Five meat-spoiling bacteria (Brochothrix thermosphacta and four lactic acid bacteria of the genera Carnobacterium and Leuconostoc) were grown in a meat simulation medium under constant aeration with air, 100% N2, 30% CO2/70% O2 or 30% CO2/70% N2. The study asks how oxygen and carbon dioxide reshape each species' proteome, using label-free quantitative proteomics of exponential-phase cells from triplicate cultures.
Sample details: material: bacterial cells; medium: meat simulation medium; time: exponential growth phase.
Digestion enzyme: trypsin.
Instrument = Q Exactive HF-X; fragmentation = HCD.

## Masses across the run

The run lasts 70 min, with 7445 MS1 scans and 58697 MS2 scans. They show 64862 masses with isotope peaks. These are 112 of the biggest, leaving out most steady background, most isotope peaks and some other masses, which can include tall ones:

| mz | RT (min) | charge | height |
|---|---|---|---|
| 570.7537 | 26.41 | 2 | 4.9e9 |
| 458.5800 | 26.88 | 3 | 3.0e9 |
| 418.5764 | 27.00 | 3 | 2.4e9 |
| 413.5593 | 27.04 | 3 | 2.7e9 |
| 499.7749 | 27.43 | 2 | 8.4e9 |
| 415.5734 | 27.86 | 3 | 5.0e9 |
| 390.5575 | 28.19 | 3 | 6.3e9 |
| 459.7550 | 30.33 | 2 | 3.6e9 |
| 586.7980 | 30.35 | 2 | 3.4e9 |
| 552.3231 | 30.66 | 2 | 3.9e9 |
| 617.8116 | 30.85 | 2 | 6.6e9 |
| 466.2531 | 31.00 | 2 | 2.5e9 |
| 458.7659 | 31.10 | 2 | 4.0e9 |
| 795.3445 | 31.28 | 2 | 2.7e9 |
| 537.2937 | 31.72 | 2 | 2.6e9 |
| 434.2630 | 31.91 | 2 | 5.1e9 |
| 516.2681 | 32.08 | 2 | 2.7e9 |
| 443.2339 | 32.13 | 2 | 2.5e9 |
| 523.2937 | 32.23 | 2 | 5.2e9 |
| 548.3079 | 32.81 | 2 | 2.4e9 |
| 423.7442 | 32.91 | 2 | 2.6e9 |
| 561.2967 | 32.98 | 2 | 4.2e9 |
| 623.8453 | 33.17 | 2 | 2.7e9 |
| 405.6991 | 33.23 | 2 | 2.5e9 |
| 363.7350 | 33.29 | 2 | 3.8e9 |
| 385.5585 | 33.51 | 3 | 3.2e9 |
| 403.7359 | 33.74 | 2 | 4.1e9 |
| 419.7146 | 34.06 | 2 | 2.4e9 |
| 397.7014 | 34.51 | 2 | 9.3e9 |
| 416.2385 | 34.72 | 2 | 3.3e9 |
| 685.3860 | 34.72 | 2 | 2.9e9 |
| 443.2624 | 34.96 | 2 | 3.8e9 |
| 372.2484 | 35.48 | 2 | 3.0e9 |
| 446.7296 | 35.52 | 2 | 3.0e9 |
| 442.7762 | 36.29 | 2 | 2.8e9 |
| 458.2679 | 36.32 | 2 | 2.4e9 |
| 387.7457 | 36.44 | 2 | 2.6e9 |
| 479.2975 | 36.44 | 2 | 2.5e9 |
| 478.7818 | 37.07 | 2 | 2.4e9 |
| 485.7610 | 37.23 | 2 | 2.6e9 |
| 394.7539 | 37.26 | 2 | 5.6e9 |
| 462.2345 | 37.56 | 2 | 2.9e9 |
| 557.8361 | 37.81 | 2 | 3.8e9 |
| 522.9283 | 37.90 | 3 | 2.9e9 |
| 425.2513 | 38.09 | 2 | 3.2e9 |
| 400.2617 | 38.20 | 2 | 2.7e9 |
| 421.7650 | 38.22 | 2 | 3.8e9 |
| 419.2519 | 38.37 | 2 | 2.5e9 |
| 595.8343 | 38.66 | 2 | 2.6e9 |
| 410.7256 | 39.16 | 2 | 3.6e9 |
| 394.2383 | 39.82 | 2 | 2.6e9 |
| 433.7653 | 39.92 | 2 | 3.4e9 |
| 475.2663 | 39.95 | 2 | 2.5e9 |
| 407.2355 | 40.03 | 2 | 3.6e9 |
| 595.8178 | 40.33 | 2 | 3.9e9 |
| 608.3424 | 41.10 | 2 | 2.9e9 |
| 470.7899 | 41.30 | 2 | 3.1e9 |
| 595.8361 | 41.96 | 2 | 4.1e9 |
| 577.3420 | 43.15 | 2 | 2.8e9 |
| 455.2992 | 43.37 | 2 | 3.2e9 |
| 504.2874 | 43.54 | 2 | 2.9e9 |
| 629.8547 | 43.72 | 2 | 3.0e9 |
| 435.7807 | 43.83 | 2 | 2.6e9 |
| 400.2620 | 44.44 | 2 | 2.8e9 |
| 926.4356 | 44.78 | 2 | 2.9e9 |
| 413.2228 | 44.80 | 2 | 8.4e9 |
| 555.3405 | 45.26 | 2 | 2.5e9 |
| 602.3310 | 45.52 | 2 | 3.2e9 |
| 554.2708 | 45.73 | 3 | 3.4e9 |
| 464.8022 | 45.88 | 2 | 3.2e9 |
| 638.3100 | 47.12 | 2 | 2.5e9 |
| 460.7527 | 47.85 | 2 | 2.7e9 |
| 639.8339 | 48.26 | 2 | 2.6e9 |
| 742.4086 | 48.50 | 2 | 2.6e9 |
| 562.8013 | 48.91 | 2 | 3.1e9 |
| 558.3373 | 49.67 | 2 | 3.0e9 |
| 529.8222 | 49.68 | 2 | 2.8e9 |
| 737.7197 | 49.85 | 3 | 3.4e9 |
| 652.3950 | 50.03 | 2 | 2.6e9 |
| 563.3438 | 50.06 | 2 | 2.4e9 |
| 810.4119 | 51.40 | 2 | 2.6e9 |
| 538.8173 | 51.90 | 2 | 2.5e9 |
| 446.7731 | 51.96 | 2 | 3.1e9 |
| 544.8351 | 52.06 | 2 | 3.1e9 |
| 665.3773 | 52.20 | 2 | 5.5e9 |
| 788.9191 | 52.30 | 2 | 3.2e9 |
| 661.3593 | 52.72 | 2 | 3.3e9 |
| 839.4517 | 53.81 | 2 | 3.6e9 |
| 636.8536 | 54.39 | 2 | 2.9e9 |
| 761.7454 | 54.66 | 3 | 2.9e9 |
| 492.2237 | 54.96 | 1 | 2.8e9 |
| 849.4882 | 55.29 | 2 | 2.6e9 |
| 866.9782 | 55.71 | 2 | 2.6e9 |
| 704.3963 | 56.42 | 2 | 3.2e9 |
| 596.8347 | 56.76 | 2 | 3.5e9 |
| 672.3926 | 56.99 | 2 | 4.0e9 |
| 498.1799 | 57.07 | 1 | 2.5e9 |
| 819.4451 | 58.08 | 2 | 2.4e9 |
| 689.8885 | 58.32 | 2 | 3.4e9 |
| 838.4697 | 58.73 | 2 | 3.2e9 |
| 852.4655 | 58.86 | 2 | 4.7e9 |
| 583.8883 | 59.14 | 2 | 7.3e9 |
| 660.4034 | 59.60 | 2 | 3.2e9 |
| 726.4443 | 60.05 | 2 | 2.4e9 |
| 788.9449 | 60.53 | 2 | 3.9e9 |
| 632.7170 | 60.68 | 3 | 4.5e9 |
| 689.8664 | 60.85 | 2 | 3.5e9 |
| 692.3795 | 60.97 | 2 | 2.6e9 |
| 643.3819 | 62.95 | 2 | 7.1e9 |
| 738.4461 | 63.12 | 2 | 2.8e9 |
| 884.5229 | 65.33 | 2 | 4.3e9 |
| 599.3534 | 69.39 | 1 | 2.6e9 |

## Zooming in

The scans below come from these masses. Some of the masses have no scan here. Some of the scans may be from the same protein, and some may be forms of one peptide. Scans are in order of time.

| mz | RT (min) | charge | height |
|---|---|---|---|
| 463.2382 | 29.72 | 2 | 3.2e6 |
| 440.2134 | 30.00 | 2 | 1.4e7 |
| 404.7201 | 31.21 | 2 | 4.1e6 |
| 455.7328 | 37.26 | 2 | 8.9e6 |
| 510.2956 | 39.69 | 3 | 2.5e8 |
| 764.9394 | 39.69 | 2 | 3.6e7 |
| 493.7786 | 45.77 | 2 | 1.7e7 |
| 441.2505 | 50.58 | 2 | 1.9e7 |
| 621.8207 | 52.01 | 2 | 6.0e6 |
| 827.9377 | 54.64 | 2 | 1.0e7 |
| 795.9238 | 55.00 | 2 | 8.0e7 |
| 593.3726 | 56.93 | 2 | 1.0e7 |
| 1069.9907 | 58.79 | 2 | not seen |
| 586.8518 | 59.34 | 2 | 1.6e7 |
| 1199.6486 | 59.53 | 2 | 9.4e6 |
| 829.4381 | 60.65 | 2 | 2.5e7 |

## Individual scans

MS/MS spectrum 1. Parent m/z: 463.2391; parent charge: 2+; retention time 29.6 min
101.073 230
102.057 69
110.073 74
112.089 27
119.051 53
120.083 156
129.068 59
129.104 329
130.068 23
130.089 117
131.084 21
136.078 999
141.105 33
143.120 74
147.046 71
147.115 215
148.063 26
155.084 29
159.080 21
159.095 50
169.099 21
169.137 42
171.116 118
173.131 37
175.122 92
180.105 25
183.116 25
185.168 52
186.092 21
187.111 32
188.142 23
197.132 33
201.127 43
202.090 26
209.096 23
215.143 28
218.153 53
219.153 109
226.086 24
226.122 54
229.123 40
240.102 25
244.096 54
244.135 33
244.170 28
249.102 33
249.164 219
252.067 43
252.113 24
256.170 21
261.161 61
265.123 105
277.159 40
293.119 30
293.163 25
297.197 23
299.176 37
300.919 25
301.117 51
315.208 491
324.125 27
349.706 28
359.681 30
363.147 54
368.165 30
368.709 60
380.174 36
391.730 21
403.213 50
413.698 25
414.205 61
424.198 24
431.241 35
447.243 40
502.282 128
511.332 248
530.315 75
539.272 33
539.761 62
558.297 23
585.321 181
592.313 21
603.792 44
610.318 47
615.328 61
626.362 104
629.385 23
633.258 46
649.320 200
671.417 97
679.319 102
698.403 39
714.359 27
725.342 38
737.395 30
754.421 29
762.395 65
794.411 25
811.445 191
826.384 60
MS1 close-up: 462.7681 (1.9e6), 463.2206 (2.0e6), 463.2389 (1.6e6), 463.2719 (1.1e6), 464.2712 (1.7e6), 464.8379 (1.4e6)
Fragment annotation: 175.122 = y1, 403.213 = y3, 502.282 = y4, 649.320 = y5, 277.159 = b2, 424.198 = b3, 585.321 = y5-CH4SO, 698.403 = y6-CH4SO, 249.164 = a2, 431.241 = p-CH4SO++, 112.089 = imm R-NH3, 136.078 = imm Y
Proposed peptide: YLM[Oxidation]VNNR (prob. 0.90)

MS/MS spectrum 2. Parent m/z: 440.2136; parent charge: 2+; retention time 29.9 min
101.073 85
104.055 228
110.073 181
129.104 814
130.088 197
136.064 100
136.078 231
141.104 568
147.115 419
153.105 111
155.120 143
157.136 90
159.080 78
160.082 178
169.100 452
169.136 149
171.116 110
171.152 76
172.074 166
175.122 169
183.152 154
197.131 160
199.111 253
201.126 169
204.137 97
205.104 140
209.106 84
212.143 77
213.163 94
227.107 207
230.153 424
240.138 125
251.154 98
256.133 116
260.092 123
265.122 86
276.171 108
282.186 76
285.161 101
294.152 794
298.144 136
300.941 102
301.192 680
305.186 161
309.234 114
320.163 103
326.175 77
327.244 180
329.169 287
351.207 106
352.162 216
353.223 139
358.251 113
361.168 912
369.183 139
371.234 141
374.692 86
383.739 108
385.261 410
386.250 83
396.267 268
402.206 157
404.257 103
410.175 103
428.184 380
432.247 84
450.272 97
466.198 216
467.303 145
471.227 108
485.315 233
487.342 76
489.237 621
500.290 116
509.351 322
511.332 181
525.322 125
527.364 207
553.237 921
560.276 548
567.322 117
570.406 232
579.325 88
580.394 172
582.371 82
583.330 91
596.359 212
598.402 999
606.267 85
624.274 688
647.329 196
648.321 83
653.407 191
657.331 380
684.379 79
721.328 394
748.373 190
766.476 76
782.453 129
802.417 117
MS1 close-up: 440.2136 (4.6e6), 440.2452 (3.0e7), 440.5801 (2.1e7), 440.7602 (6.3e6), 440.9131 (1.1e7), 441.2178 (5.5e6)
Fragment annotation: 175.122 = y1, 385.261 = y3, 500.290 = y4, 647.329 = y5, 748.373 = y6, 374.692 = y6++, 583.330 = y5-CH4SO, 684.379 = y6-CH4SO, 205.104 = a2, 104.055 = imm M
Proposed peptide: MTM[Oxidation]DPIR (prob. 0.90)
Likely also present: KVVISAPASGDM[Oxidation]K, 3+, precursor 440.25. Ions: 147.115 = y1, 294.152 = y2, 327.244 = b3, 527.364 = b5, 553.237 = y5, 598.402 = b6, 624.274 = y6, 721.328 = y7

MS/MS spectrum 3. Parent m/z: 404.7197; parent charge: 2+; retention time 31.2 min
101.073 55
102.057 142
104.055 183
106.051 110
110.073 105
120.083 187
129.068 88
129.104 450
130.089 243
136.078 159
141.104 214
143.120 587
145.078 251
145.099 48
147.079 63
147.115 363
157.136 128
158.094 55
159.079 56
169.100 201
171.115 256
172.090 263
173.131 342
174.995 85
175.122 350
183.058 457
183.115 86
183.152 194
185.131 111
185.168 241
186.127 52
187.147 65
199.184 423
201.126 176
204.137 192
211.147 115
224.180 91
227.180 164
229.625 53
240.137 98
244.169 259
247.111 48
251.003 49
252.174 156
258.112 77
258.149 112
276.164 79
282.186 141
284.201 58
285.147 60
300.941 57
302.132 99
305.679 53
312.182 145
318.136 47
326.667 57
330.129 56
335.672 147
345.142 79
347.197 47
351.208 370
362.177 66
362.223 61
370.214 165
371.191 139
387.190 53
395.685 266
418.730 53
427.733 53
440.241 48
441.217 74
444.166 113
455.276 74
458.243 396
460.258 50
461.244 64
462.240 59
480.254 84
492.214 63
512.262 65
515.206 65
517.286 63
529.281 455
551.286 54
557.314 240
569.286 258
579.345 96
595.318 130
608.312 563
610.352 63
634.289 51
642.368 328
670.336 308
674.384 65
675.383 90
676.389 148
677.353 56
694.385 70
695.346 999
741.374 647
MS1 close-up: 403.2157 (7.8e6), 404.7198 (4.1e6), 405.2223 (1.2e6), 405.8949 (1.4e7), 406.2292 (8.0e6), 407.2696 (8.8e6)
Fragment annotation: 147.115 = y1, 204.137 = y2, 351.208 = y3, 480.254 = y4, 551.286 = y5, 608.312 = y6, 695.346 = y7, 201.126 = b2, 258.149 = b3, 129.104 = y1-H2O, 130.089 = y1-NH3, 186.127 = y2-H2O, 462.240 = y4-H2O, 183.115 = b2-H2O, 240.137 = b3-H2O, 173.131 = a2, 258.112 = int. GAE, 102.057 = imm E, 120.083 = imm F
Proposed peptide: ISGAEFGK (prob. 0.99)

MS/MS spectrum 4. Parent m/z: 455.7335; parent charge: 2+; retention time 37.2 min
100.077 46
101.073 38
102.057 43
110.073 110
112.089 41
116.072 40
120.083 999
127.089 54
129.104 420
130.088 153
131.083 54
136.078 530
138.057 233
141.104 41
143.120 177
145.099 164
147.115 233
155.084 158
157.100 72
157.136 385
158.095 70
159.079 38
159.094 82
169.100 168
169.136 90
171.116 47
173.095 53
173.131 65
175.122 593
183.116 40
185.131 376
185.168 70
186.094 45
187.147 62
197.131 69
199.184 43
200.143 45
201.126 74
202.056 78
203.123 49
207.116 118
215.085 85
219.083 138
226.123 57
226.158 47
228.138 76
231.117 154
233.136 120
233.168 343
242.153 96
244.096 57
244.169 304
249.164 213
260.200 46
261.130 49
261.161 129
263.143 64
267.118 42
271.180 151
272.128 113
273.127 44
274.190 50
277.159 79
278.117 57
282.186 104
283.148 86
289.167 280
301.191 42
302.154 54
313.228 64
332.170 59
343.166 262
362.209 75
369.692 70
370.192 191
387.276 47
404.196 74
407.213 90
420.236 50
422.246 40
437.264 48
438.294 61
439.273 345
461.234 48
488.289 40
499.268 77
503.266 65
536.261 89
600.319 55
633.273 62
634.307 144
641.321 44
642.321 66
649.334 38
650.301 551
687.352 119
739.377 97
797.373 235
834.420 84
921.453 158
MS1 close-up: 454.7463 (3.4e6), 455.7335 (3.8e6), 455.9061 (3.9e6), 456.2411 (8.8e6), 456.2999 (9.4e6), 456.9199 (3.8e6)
Compared with scan 1, this peptide measures about 15.01 Da lighter. The peaks in common include that scan's b2 and y1. Moved by the same mass: scan 1's y5 to 634.307.
Fragment annotation: 175.122 = y1, 289.167 = y2, 404.196 = y3, 503.266 = y4, 634.307 = y5, 277.159 = b2, 158.095 = y1-NH3, 249.164 = a2, 112.089 = imm R-NH3, 136.078 = imm Y
Proposed peptide: YLMVN[Deamidated]NR (prob. 0.55) or YLMVNN[Deamidated]R (prob. 0.20) or anything else (prob. 0.25)

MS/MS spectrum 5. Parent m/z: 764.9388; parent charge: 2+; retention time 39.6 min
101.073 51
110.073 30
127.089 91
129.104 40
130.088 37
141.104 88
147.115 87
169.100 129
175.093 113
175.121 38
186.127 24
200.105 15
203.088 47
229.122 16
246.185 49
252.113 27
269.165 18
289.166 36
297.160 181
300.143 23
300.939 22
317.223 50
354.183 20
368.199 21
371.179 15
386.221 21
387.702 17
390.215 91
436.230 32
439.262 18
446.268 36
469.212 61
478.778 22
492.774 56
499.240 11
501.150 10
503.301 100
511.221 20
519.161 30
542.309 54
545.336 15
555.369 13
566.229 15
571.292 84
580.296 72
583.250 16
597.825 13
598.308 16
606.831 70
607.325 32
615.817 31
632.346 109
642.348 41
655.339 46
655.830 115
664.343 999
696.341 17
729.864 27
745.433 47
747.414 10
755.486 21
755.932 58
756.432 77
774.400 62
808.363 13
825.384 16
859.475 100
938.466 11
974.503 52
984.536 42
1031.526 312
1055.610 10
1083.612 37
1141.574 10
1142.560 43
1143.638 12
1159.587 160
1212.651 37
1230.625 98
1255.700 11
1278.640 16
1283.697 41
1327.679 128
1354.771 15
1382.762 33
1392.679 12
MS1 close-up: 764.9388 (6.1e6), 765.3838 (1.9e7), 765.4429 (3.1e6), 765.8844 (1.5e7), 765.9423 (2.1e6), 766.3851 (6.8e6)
Fragment annotation: 147.115 = y1, 246.185 = y2, 317.223 = y3, 446.268 = y4, 545.336 = y5, 386.221 = b3, 774.400 = b6, 387.702 = b6++, 436.230 = b7++, 984.536 = b8, 492.774 = b8++, 1083.612 = b9, 542.309 = b9++, 1212.651 = b10, 606.831 = b10++, 1283.697 = b11, 642.348 = b11++, 1382.762 = b12, 129.104 = y1-H2O, 130.088 = y1-NH3, 597.825 = b10-H2O++, 101.073 = a1, 1055.610 = a9, 1255.700 = a11, 1354.771 = a12, 755.932 = p-H2O++, 756.432 = p-NH3++
Proposed peptide: QTRPYQPLVEAVK (prob. 0.98)
Likely also present: AMPAQGDNLELTNR, 2+, precursor 765.38. Ions: 175.121 = y1, 203.088 = b2, 289.166 = y2, 300.143 = b3, 371.179 = b4, 390.215 = y3, 499.240 = b5, 503.301 = y4, 632.346 = y5, 745.433 = y6, 859.475 = y7, 974.503 = y8, 1031.526 = y9, 1159.587 = y10, 1230.625 = y11, 1327.679 = y12

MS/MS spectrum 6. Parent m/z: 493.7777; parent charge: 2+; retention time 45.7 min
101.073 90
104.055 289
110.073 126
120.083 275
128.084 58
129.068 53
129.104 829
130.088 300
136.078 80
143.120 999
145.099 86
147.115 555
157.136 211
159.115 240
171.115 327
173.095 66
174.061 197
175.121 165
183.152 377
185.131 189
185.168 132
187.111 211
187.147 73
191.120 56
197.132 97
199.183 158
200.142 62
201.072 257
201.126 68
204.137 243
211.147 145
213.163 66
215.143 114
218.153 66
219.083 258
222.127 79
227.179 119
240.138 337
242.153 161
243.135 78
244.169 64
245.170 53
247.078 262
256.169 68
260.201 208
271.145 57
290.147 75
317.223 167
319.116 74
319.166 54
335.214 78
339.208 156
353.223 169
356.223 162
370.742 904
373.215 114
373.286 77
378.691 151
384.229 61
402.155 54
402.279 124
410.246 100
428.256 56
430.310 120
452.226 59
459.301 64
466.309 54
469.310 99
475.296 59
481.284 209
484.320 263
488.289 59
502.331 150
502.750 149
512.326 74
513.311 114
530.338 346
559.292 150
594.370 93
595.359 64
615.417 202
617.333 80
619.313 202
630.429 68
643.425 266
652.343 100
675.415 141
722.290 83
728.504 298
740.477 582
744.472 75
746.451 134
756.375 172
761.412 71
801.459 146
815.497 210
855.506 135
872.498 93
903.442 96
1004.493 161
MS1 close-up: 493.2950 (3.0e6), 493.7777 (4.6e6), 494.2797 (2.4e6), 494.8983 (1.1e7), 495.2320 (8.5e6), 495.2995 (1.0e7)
Fragment annotation: 147.115 = y1, 260.201 = y2, 402.279 = y4, 530.338 = y5, 643.425 = y6, 740.477 = y7, 370.742 = y7++, 855.506 = y8, 428.256 = y8++, 247.078 = b2, 129.104 = y1-H2O, 130.088 = y1-NH3, 513.311 = y5-NH3, 219.083 = a2, 256.169 = int. AAL, 271.145 = int. QAA, 339.208 = int. PIQ, 384.229 = int. IQAA, 410.246 = int. PIQA, 481.284 = int. PIQAA, 594.370 = int. PIQAAL, 101.073 = imm Q, 104.055 = imm M
Proposed peptide: MDPIQAALK (prob. 0.99)
Likely also present: GALASLASVAK, 2+, precursor 494.30. Ions: 129.068 = b2, 218.153 = y2, 242.153 = b3, 317.223 = y3, 475.296 = y5, 675.415 = y7, 746.451 = y8

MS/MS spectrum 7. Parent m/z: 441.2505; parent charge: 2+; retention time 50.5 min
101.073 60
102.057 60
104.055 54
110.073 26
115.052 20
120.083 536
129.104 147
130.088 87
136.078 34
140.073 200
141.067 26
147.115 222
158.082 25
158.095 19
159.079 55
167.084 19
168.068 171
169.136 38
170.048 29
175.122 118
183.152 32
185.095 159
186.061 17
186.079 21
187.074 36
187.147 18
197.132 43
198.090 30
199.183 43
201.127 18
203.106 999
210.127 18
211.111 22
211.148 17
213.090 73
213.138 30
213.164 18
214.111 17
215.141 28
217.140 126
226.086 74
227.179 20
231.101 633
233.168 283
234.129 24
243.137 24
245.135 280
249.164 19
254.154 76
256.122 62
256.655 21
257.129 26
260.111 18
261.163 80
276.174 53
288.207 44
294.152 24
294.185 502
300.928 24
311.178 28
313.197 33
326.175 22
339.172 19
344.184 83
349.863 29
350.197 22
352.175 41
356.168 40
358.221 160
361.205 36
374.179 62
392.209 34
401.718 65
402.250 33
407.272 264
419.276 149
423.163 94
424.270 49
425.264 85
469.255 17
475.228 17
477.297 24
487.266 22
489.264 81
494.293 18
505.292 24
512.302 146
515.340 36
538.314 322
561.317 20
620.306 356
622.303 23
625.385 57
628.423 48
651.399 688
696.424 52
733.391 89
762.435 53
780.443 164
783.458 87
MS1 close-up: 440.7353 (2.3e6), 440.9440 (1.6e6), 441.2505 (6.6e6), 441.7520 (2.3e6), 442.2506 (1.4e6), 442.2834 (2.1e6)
Fragment annotation: 147.115 = y1, 294.185 = y2, 407.272 = y3, 538.314 = y4, 651.399 = y5, 780.443 = y6, 231.101 = b2, 344.184 = b3, 475.228 = b4, 129.104 = y1-H2O, 130.088 = y1-NH3, 276.174 = y2-H2O, 762.435 = y6-H2O, 213.090 = b2-H2O, 326.175 = b3-H2O, 203.106 = a2, 215.141 = int. EI-CO, 217.140 = int. IM-CO, 233.168 = int. LF-CO, 243.137 = int. EI, 245.135 = int. IM, 261.163 = int. LF, 356.168 = int. EIM-H2O, 358.221 = int. IML, 374.179 = int. EIM, 392.209 = int. MLF, 487.266 = int. EIML, 505.292 = int. IMLF, 102.057 = imm E, 104.055 = imm M, 120.083 = imm F
Proposed peptide: TEIMLFK (prob. 0.99)

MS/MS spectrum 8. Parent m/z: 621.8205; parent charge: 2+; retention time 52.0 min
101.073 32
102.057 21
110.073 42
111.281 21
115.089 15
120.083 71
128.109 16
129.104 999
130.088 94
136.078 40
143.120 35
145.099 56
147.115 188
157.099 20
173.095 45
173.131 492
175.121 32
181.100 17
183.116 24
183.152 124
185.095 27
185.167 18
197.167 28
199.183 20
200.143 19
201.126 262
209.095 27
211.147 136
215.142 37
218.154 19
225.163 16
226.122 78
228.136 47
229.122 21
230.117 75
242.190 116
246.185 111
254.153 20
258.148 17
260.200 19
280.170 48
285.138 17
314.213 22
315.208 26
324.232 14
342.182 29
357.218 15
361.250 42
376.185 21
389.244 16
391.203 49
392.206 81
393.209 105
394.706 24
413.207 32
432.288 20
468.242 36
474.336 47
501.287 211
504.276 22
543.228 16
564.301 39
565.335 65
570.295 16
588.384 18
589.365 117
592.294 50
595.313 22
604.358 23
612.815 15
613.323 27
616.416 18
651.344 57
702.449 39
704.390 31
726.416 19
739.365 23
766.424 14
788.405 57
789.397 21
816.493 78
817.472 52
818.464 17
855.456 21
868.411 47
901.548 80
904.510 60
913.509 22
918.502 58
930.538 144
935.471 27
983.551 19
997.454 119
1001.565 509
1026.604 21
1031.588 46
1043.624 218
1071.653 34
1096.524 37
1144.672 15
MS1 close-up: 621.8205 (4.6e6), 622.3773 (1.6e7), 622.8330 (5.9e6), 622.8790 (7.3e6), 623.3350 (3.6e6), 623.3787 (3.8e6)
Fragment annotation: 147.115 = y1, 246.185 = y2, 504.276 = y4, 651.344 = y5, 788.405 = y6, 394.706 = y6++, 935.471 = y7, 468.242 = y7++, 209.095 = b2, 592.294 = b5, 739.365 = b6, 868.411 = b7, 997.454 = b8, 1096.524 = b9, 129.104 = y1-H2O, 130.088 = y1-NH3, 357.218 = y3-H2O, 181.100 = a2, 280.170 = a3, 564.301 = a5, 612.815 = p-H2O++, 101.073 = imm Q, 102.057 = imm E, 110.073 = imm H, 120.083 = imm F
Proposed peptide: [Gln->pyro-Glu]-QPVFHFEEVK (prob. 0.99)
Likely also present: TAGIGDIVVATVK, 2+, precursor 622.38. Ions: 173.095 = b2, 230.117 = b3, 616.416 = y6, 901.548 = y9, 1071.653 = y11

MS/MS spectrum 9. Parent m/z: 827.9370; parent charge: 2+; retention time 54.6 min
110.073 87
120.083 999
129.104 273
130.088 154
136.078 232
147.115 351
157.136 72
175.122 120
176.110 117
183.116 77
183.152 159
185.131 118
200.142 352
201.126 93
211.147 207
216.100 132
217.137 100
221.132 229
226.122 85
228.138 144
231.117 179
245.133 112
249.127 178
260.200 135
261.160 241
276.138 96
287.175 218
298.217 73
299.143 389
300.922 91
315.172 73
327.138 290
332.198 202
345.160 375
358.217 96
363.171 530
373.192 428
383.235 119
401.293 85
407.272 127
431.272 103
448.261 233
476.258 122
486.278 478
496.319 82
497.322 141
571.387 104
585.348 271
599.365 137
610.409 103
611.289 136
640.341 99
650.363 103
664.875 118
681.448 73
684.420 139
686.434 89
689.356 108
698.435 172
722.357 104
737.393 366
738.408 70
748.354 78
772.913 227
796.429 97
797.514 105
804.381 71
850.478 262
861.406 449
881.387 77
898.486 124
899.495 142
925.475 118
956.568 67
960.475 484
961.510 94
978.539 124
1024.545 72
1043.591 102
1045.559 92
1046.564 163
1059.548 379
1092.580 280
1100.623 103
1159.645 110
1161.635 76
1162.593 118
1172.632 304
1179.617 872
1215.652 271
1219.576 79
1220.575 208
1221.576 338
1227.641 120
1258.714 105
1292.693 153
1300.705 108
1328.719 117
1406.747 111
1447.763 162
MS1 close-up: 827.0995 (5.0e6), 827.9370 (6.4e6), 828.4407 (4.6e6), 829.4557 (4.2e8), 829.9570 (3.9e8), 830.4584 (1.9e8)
Fragment annotation: 147.115 = y1, 260.200 = y2, 407.272 = y3, 650.363 = y5, 737.393 = y6, 850.478 = y7, 978.539 = y8, 1092.580 = y9, 1179.617 = y10, 1292.693 = y11, 1406.747 = y12, 249.127 = b2, 363.171 = b3, 476.258 = b4, 129.104 = y1-H2O, 130.088 = y1-NH3, 961.510 = y8-NH3, 1162.593 = y10-NH3, 231.117 = b2-H2O, 345.160 = b3-H2O, 221.132 = a2, 448.261 = a4, 315.172 = int. NIS, 120.083 = imm F
Proposed peptide: FTNISNQLSNEFLK (prob. 0.99)

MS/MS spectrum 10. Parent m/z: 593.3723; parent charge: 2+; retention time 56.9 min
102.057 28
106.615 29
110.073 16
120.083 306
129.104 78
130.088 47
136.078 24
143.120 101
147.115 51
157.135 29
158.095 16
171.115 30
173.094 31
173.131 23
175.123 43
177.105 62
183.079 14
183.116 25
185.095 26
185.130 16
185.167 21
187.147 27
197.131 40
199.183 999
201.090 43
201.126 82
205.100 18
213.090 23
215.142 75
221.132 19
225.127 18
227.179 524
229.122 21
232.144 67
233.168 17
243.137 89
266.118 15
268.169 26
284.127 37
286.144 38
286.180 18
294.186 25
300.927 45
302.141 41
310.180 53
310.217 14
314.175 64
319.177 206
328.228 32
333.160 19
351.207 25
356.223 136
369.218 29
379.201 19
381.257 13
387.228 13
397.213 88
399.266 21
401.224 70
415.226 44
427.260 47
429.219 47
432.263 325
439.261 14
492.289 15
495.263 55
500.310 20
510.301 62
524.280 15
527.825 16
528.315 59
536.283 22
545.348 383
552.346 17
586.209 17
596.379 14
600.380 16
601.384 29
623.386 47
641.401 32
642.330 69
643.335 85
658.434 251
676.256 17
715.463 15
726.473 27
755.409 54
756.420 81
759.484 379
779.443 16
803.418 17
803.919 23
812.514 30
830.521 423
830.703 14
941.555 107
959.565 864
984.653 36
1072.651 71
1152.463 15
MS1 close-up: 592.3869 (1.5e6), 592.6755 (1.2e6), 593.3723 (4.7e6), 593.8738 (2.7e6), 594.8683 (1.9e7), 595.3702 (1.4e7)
Fragment annotation: 175.123 = y1, 232.144 = y2, 319.177 = y3, 432.263 = y4, 545.348 = y5, 658.434 = y6, 759.484 = y7, 830.521 = y8, 959.565 = y9, 1072.651 = y10, 227.179 = b2, 356.223 = b3, 427.260 = b4, 528.315 = b5, 158.095 = y1-NH3, 641.401 = y6-NH3, 812.514 = y8-H2O, 941.555 = y9-H2O, 527.825 = y10-H2O++, 510.301 = b5-H2O, 623.386 = b6-H2O, 199.183 = a2, 328.228 = a3, 399.266 = a4, 173.094 = int. AT, 173.131 = int. LS-CO, 183.079 = int. EA-H2O, 183.116 = int. LS-H2O, 187.147 = int. TL-CO, 197.131 = int. TL-H2O, 201.090 = int. EA, 201.126 = int. LS, 215.142 = int. TL, 225.127 = int. LE-H2O, 243.137 = int. LE, 268.169 = int. ATL-H2O, 284.127 = int. EAT-H2O, 286.180 = int. ATL, 302.141 = int. EAT, 314.175 = int. LEA, 415.226 = int. LEAT, 102.057 = imm E
Proposed peptide: LLEATLLLSGR (prob. 0.99)

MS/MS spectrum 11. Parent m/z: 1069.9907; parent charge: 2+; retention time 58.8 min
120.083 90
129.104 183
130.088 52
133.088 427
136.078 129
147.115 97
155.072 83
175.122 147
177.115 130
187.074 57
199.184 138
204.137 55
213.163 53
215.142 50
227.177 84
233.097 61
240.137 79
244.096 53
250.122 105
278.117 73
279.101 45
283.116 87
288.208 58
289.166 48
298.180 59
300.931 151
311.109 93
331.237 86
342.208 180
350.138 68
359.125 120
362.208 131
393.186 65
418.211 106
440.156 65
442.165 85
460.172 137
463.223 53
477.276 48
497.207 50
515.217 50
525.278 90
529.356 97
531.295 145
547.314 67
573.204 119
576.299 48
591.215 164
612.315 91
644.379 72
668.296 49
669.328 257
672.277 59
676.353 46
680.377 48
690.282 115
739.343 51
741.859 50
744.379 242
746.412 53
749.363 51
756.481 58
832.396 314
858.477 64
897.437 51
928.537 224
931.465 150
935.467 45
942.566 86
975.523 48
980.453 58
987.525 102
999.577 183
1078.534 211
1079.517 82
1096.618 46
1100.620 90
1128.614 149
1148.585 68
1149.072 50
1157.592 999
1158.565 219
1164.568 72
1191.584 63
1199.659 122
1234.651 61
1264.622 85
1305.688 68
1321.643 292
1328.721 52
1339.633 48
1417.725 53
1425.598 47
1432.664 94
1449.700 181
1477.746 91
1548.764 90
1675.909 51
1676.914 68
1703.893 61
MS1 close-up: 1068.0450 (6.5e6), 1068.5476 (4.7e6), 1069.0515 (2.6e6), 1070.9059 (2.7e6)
Fragment annotation: 147.115 = y1, 204.137 = y2, 362.208 = y4, 525.278 = y5, 669.328 = y7, 832.396 = y8, 931.465 = y9, 1078.534 = y10, 1264.622 = y11, 1321.643 = y12, 1449.700 = y13, 1548.764 = y14, 187.074 = b2, 244.096 = b3, 359.125 = b4, 460.172 = b5, 591.215 = b6, 690.282 = b7, 129.104 = y1-H2O, 130.088 = y1-NH3, 1432.664 = y13-NH3, 442.165 = b5-H2O, 573.204 = b6-H2O, 672.277 = b7-H2O, 120.083 = imm F, 136.078 = imm Y
Proposed peptide: DAGDTMVQGWFVYGSYGTGK (prob. 0.99)

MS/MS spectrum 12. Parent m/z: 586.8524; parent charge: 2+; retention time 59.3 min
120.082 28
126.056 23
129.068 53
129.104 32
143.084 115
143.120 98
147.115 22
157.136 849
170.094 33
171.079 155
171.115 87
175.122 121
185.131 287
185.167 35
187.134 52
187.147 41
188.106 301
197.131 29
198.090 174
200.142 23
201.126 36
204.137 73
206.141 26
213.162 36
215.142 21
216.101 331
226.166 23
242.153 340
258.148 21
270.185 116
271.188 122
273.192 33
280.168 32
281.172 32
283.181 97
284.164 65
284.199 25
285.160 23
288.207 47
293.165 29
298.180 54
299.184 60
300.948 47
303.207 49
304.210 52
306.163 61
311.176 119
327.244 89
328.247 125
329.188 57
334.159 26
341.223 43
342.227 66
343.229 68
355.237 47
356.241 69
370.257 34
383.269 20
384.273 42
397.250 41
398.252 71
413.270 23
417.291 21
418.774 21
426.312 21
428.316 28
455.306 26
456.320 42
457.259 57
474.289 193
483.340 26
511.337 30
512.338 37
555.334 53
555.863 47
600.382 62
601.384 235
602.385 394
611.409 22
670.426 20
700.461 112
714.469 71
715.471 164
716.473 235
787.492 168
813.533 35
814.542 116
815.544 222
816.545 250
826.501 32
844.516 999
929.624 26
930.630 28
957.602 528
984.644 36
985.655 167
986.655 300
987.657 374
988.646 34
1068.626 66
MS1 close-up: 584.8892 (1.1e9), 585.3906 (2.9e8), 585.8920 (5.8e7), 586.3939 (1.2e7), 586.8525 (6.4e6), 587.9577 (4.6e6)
Fragment annotation: 175.122 = y1, 288.207 = y2, 474.289 = y3, 700.461 = y5, 787.492 = y6, 844.516 = y7, 957.602 = y8, 216.101 = b2, 329.188 = b3, 457.259 = y3-NH3, 826.501 = y7-H2O, 198.090 = b2-H2O, 311.176 = b3-H2O, 188.106 = a2, 258.148 = int. LGS
Proposed peptide: NTLGSLIWLR (prob. 0.99)

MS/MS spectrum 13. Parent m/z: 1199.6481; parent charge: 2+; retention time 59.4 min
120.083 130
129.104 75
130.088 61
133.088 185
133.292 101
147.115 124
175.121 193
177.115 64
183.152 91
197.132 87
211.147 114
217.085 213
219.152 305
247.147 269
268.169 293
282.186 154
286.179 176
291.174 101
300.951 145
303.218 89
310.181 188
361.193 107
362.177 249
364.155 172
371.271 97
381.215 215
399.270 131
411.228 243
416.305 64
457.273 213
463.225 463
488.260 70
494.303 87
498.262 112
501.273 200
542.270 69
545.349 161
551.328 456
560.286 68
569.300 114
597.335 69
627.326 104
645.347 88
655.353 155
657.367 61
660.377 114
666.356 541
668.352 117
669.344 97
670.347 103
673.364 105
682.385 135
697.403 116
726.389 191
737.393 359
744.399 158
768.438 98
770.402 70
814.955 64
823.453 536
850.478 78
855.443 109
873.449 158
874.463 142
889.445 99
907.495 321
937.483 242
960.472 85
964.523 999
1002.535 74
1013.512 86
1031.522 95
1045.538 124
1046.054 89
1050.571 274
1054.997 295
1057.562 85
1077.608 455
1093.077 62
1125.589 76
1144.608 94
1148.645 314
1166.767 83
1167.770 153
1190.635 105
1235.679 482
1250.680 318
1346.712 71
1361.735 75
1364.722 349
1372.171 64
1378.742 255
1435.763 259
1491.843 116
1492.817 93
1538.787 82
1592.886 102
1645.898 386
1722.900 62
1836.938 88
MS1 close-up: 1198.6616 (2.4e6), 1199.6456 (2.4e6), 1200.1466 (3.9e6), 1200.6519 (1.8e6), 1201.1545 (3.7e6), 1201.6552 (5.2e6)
Fragment annotation: 175.121 = y1, 303.218 = y2, 416.305 = y3, 545.349 = y4, 660.377 = y5, 823.453 = y6, 937.483 = y7, 1050.571 = y8, 1250.680 = y10, 1378.742 = y11, 1491.843 = y12, 1592.886 = y13, 1836.938 = y15, 286.179 = b3, 399.270 = y3-NH3, 1361.735 = y11-NH3, 197.132 = b2-H2O, 268.169 = b3-H2O, 889.445 = b8-H2O, 1002.535 = b9-H2O, 1190.635 = p-H2O++
Proposed peptide: LTALYDETLQTVLNYDEIKR (prob. 0.99)

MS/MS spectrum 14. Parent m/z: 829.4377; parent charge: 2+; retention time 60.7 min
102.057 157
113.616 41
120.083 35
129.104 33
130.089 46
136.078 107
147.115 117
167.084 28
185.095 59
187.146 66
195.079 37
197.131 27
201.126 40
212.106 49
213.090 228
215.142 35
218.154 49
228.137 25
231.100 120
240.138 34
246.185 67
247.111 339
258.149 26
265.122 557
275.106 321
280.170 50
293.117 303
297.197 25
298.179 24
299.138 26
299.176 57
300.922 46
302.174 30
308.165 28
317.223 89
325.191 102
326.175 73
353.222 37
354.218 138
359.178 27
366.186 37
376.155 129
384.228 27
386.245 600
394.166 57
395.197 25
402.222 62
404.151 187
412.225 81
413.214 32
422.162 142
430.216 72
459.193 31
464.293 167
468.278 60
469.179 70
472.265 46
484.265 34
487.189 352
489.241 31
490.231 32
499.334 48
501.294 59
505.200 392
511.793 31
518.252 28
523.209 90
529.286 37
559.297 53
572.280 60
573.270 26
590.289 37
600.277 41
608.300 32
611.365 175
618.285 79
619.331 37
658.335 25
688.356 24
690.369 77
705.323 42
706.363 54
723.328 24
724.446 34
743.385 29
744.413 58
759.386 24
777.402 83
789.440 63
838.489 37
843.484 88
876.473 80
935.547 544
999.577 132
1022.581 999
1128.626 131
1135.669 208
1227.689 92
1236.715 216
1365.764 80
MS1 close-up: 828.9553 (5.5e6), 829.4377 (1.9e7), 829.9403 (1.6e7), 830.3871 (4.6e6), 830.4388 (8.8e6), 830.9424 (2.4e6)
Fragment annotation: 147.115 = y1, 246.185 = y2, 317.223 = y3, 464.293 = y4, 611.365 = y5, 724.446 = y6, 838.489 = y7, 935.547 = y8, 468.278 = y8++, 1022.581 = y9, 511.793 = y9++, 1135.669 = y10, 1236.715 = y11, 1365.764 = y12, 293.117 = b2, 422.162 = b3, 523.209 = b4, 723.328 = b6, 129.104 = y1-H2O, 130.089 = y1-NH3, 275.106 = b2-H2O, 404.151 = b3-H2O, 505.200 = b4-H2O, 618.285 = b5-H2O, 705.323 = b6-H2O, 102.057 = a1, 265.122 = a2, 394.166 = a3, 167.084 = int. SP-H2O, 185.095 = int. SP, 187.146 = int. TI-CO, 197.131 = int. TI-H2O, 201.126 = int. IS, 212.106 = int. PN, 213.090 = int. ET-H2O, 215.142 = int. TI, 228.137 = int. NI, 231.100 = int. ET, 280.170 = int. ISP-H2O, 298.179 = int. ISP, 299.138 = int. SPN, 302.174 = int. TIS, 325.191 = int. PNI, 366.186 = int. FFA, 412.225 = int. ISPN, 472.265 = int. PNIF, 619.331 = int. PNIFF, 690.369 = int. PNIFFA, 120.083 = imm F, 136.078 = imm Y
Proposed peptide: EYETISPNIFFAVK (prob. 0.99)

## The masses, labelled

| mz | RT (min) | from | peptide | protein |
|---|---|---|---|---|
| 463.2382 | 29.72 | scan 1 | YLM[Oxidation]VNNR | Primosomal protein DnaI (A0A1D2JZY9) |
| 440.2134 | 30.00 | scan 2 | MTM[Oxidation]DPIR | rplI |
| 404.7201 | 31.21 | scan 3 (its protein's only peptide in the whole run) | ISGAEFGK | Sugar O-acetyltransferase (A0A1D2LN55) (rests on one peptide) |
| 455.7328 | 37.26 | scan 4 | YLMVN[Deamidated]NR (uncertain) | Primosomal protein DnaI (A0A1D2JZY9), if the peptide is right |
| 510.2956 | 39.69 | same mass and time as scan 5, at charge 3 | QTRPYQPLVEAVK | budA |
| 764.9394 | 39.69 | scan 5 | QTRPYQPLVEAVK | budA |
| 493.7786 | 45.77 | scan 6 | MDPIQAALK | Primosomal protein DnaI (A0A1D2JZY9) |
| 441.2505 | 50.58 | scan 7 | TEIMLFK | aroD |
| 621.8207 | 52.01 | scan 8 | [Gln->pyro-Glu]-QPVFHFEEVK | budA |
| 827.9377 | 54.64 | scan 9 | FTNISNQLSNEFLK | MarR family transcriptional regulator (A0A1D2LJZ3) |
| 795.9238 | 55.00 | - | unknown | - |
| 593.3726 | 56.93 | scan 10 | LLEATLLLSGR | aroD |
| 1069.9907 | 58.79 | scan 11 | DAGDTMVQGWFVYGSYGTGK | Primosomal protein DnaI (A0A1D2JZY9) |
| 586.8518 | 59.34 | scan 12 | NTLGSLIWLR | MarR family transcriptional regulator (A0A1D2LJZ3) |
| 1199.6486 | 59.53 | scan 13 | LTALYDETLQTVLNYDEIKR | Primosomal protein DnaI (A0A1D2JZY9) |
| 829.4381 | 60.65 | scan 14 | EYETISPNIFFAVK | budA |

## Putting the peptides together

- Scans 1, 6, 11 and 13: 4 peptides of Primosomal protein DnaI (CNY62_08840, A0A1D2JZY9). These scans cover residues 1-9, 18-37, 152-171 and 270-276 of its 307 residues. Scan 4 may belong here too.
- Scans 5, 8 and 14: 3 peptides of Alpha-acetolactate decarboxylase (budA, A0A1D2KW41). These scans cover residues 106-119, 135-147 and 149-158 of its 240 residues.
- Scans 7 and 10: 2 peptides of 3-dehydroquinate dehydratase (aroD, A0A1D2KP01). These scans cover residues 33-39 and 187-197 of its 250 residues.
- Scans 9 and 12: 2 peptides of MarR family transcriptional regulator (BTBSAS_160051, A0A1D2LJZ3). These scans cover residues 4-13 and 17-30 of its 143 residues.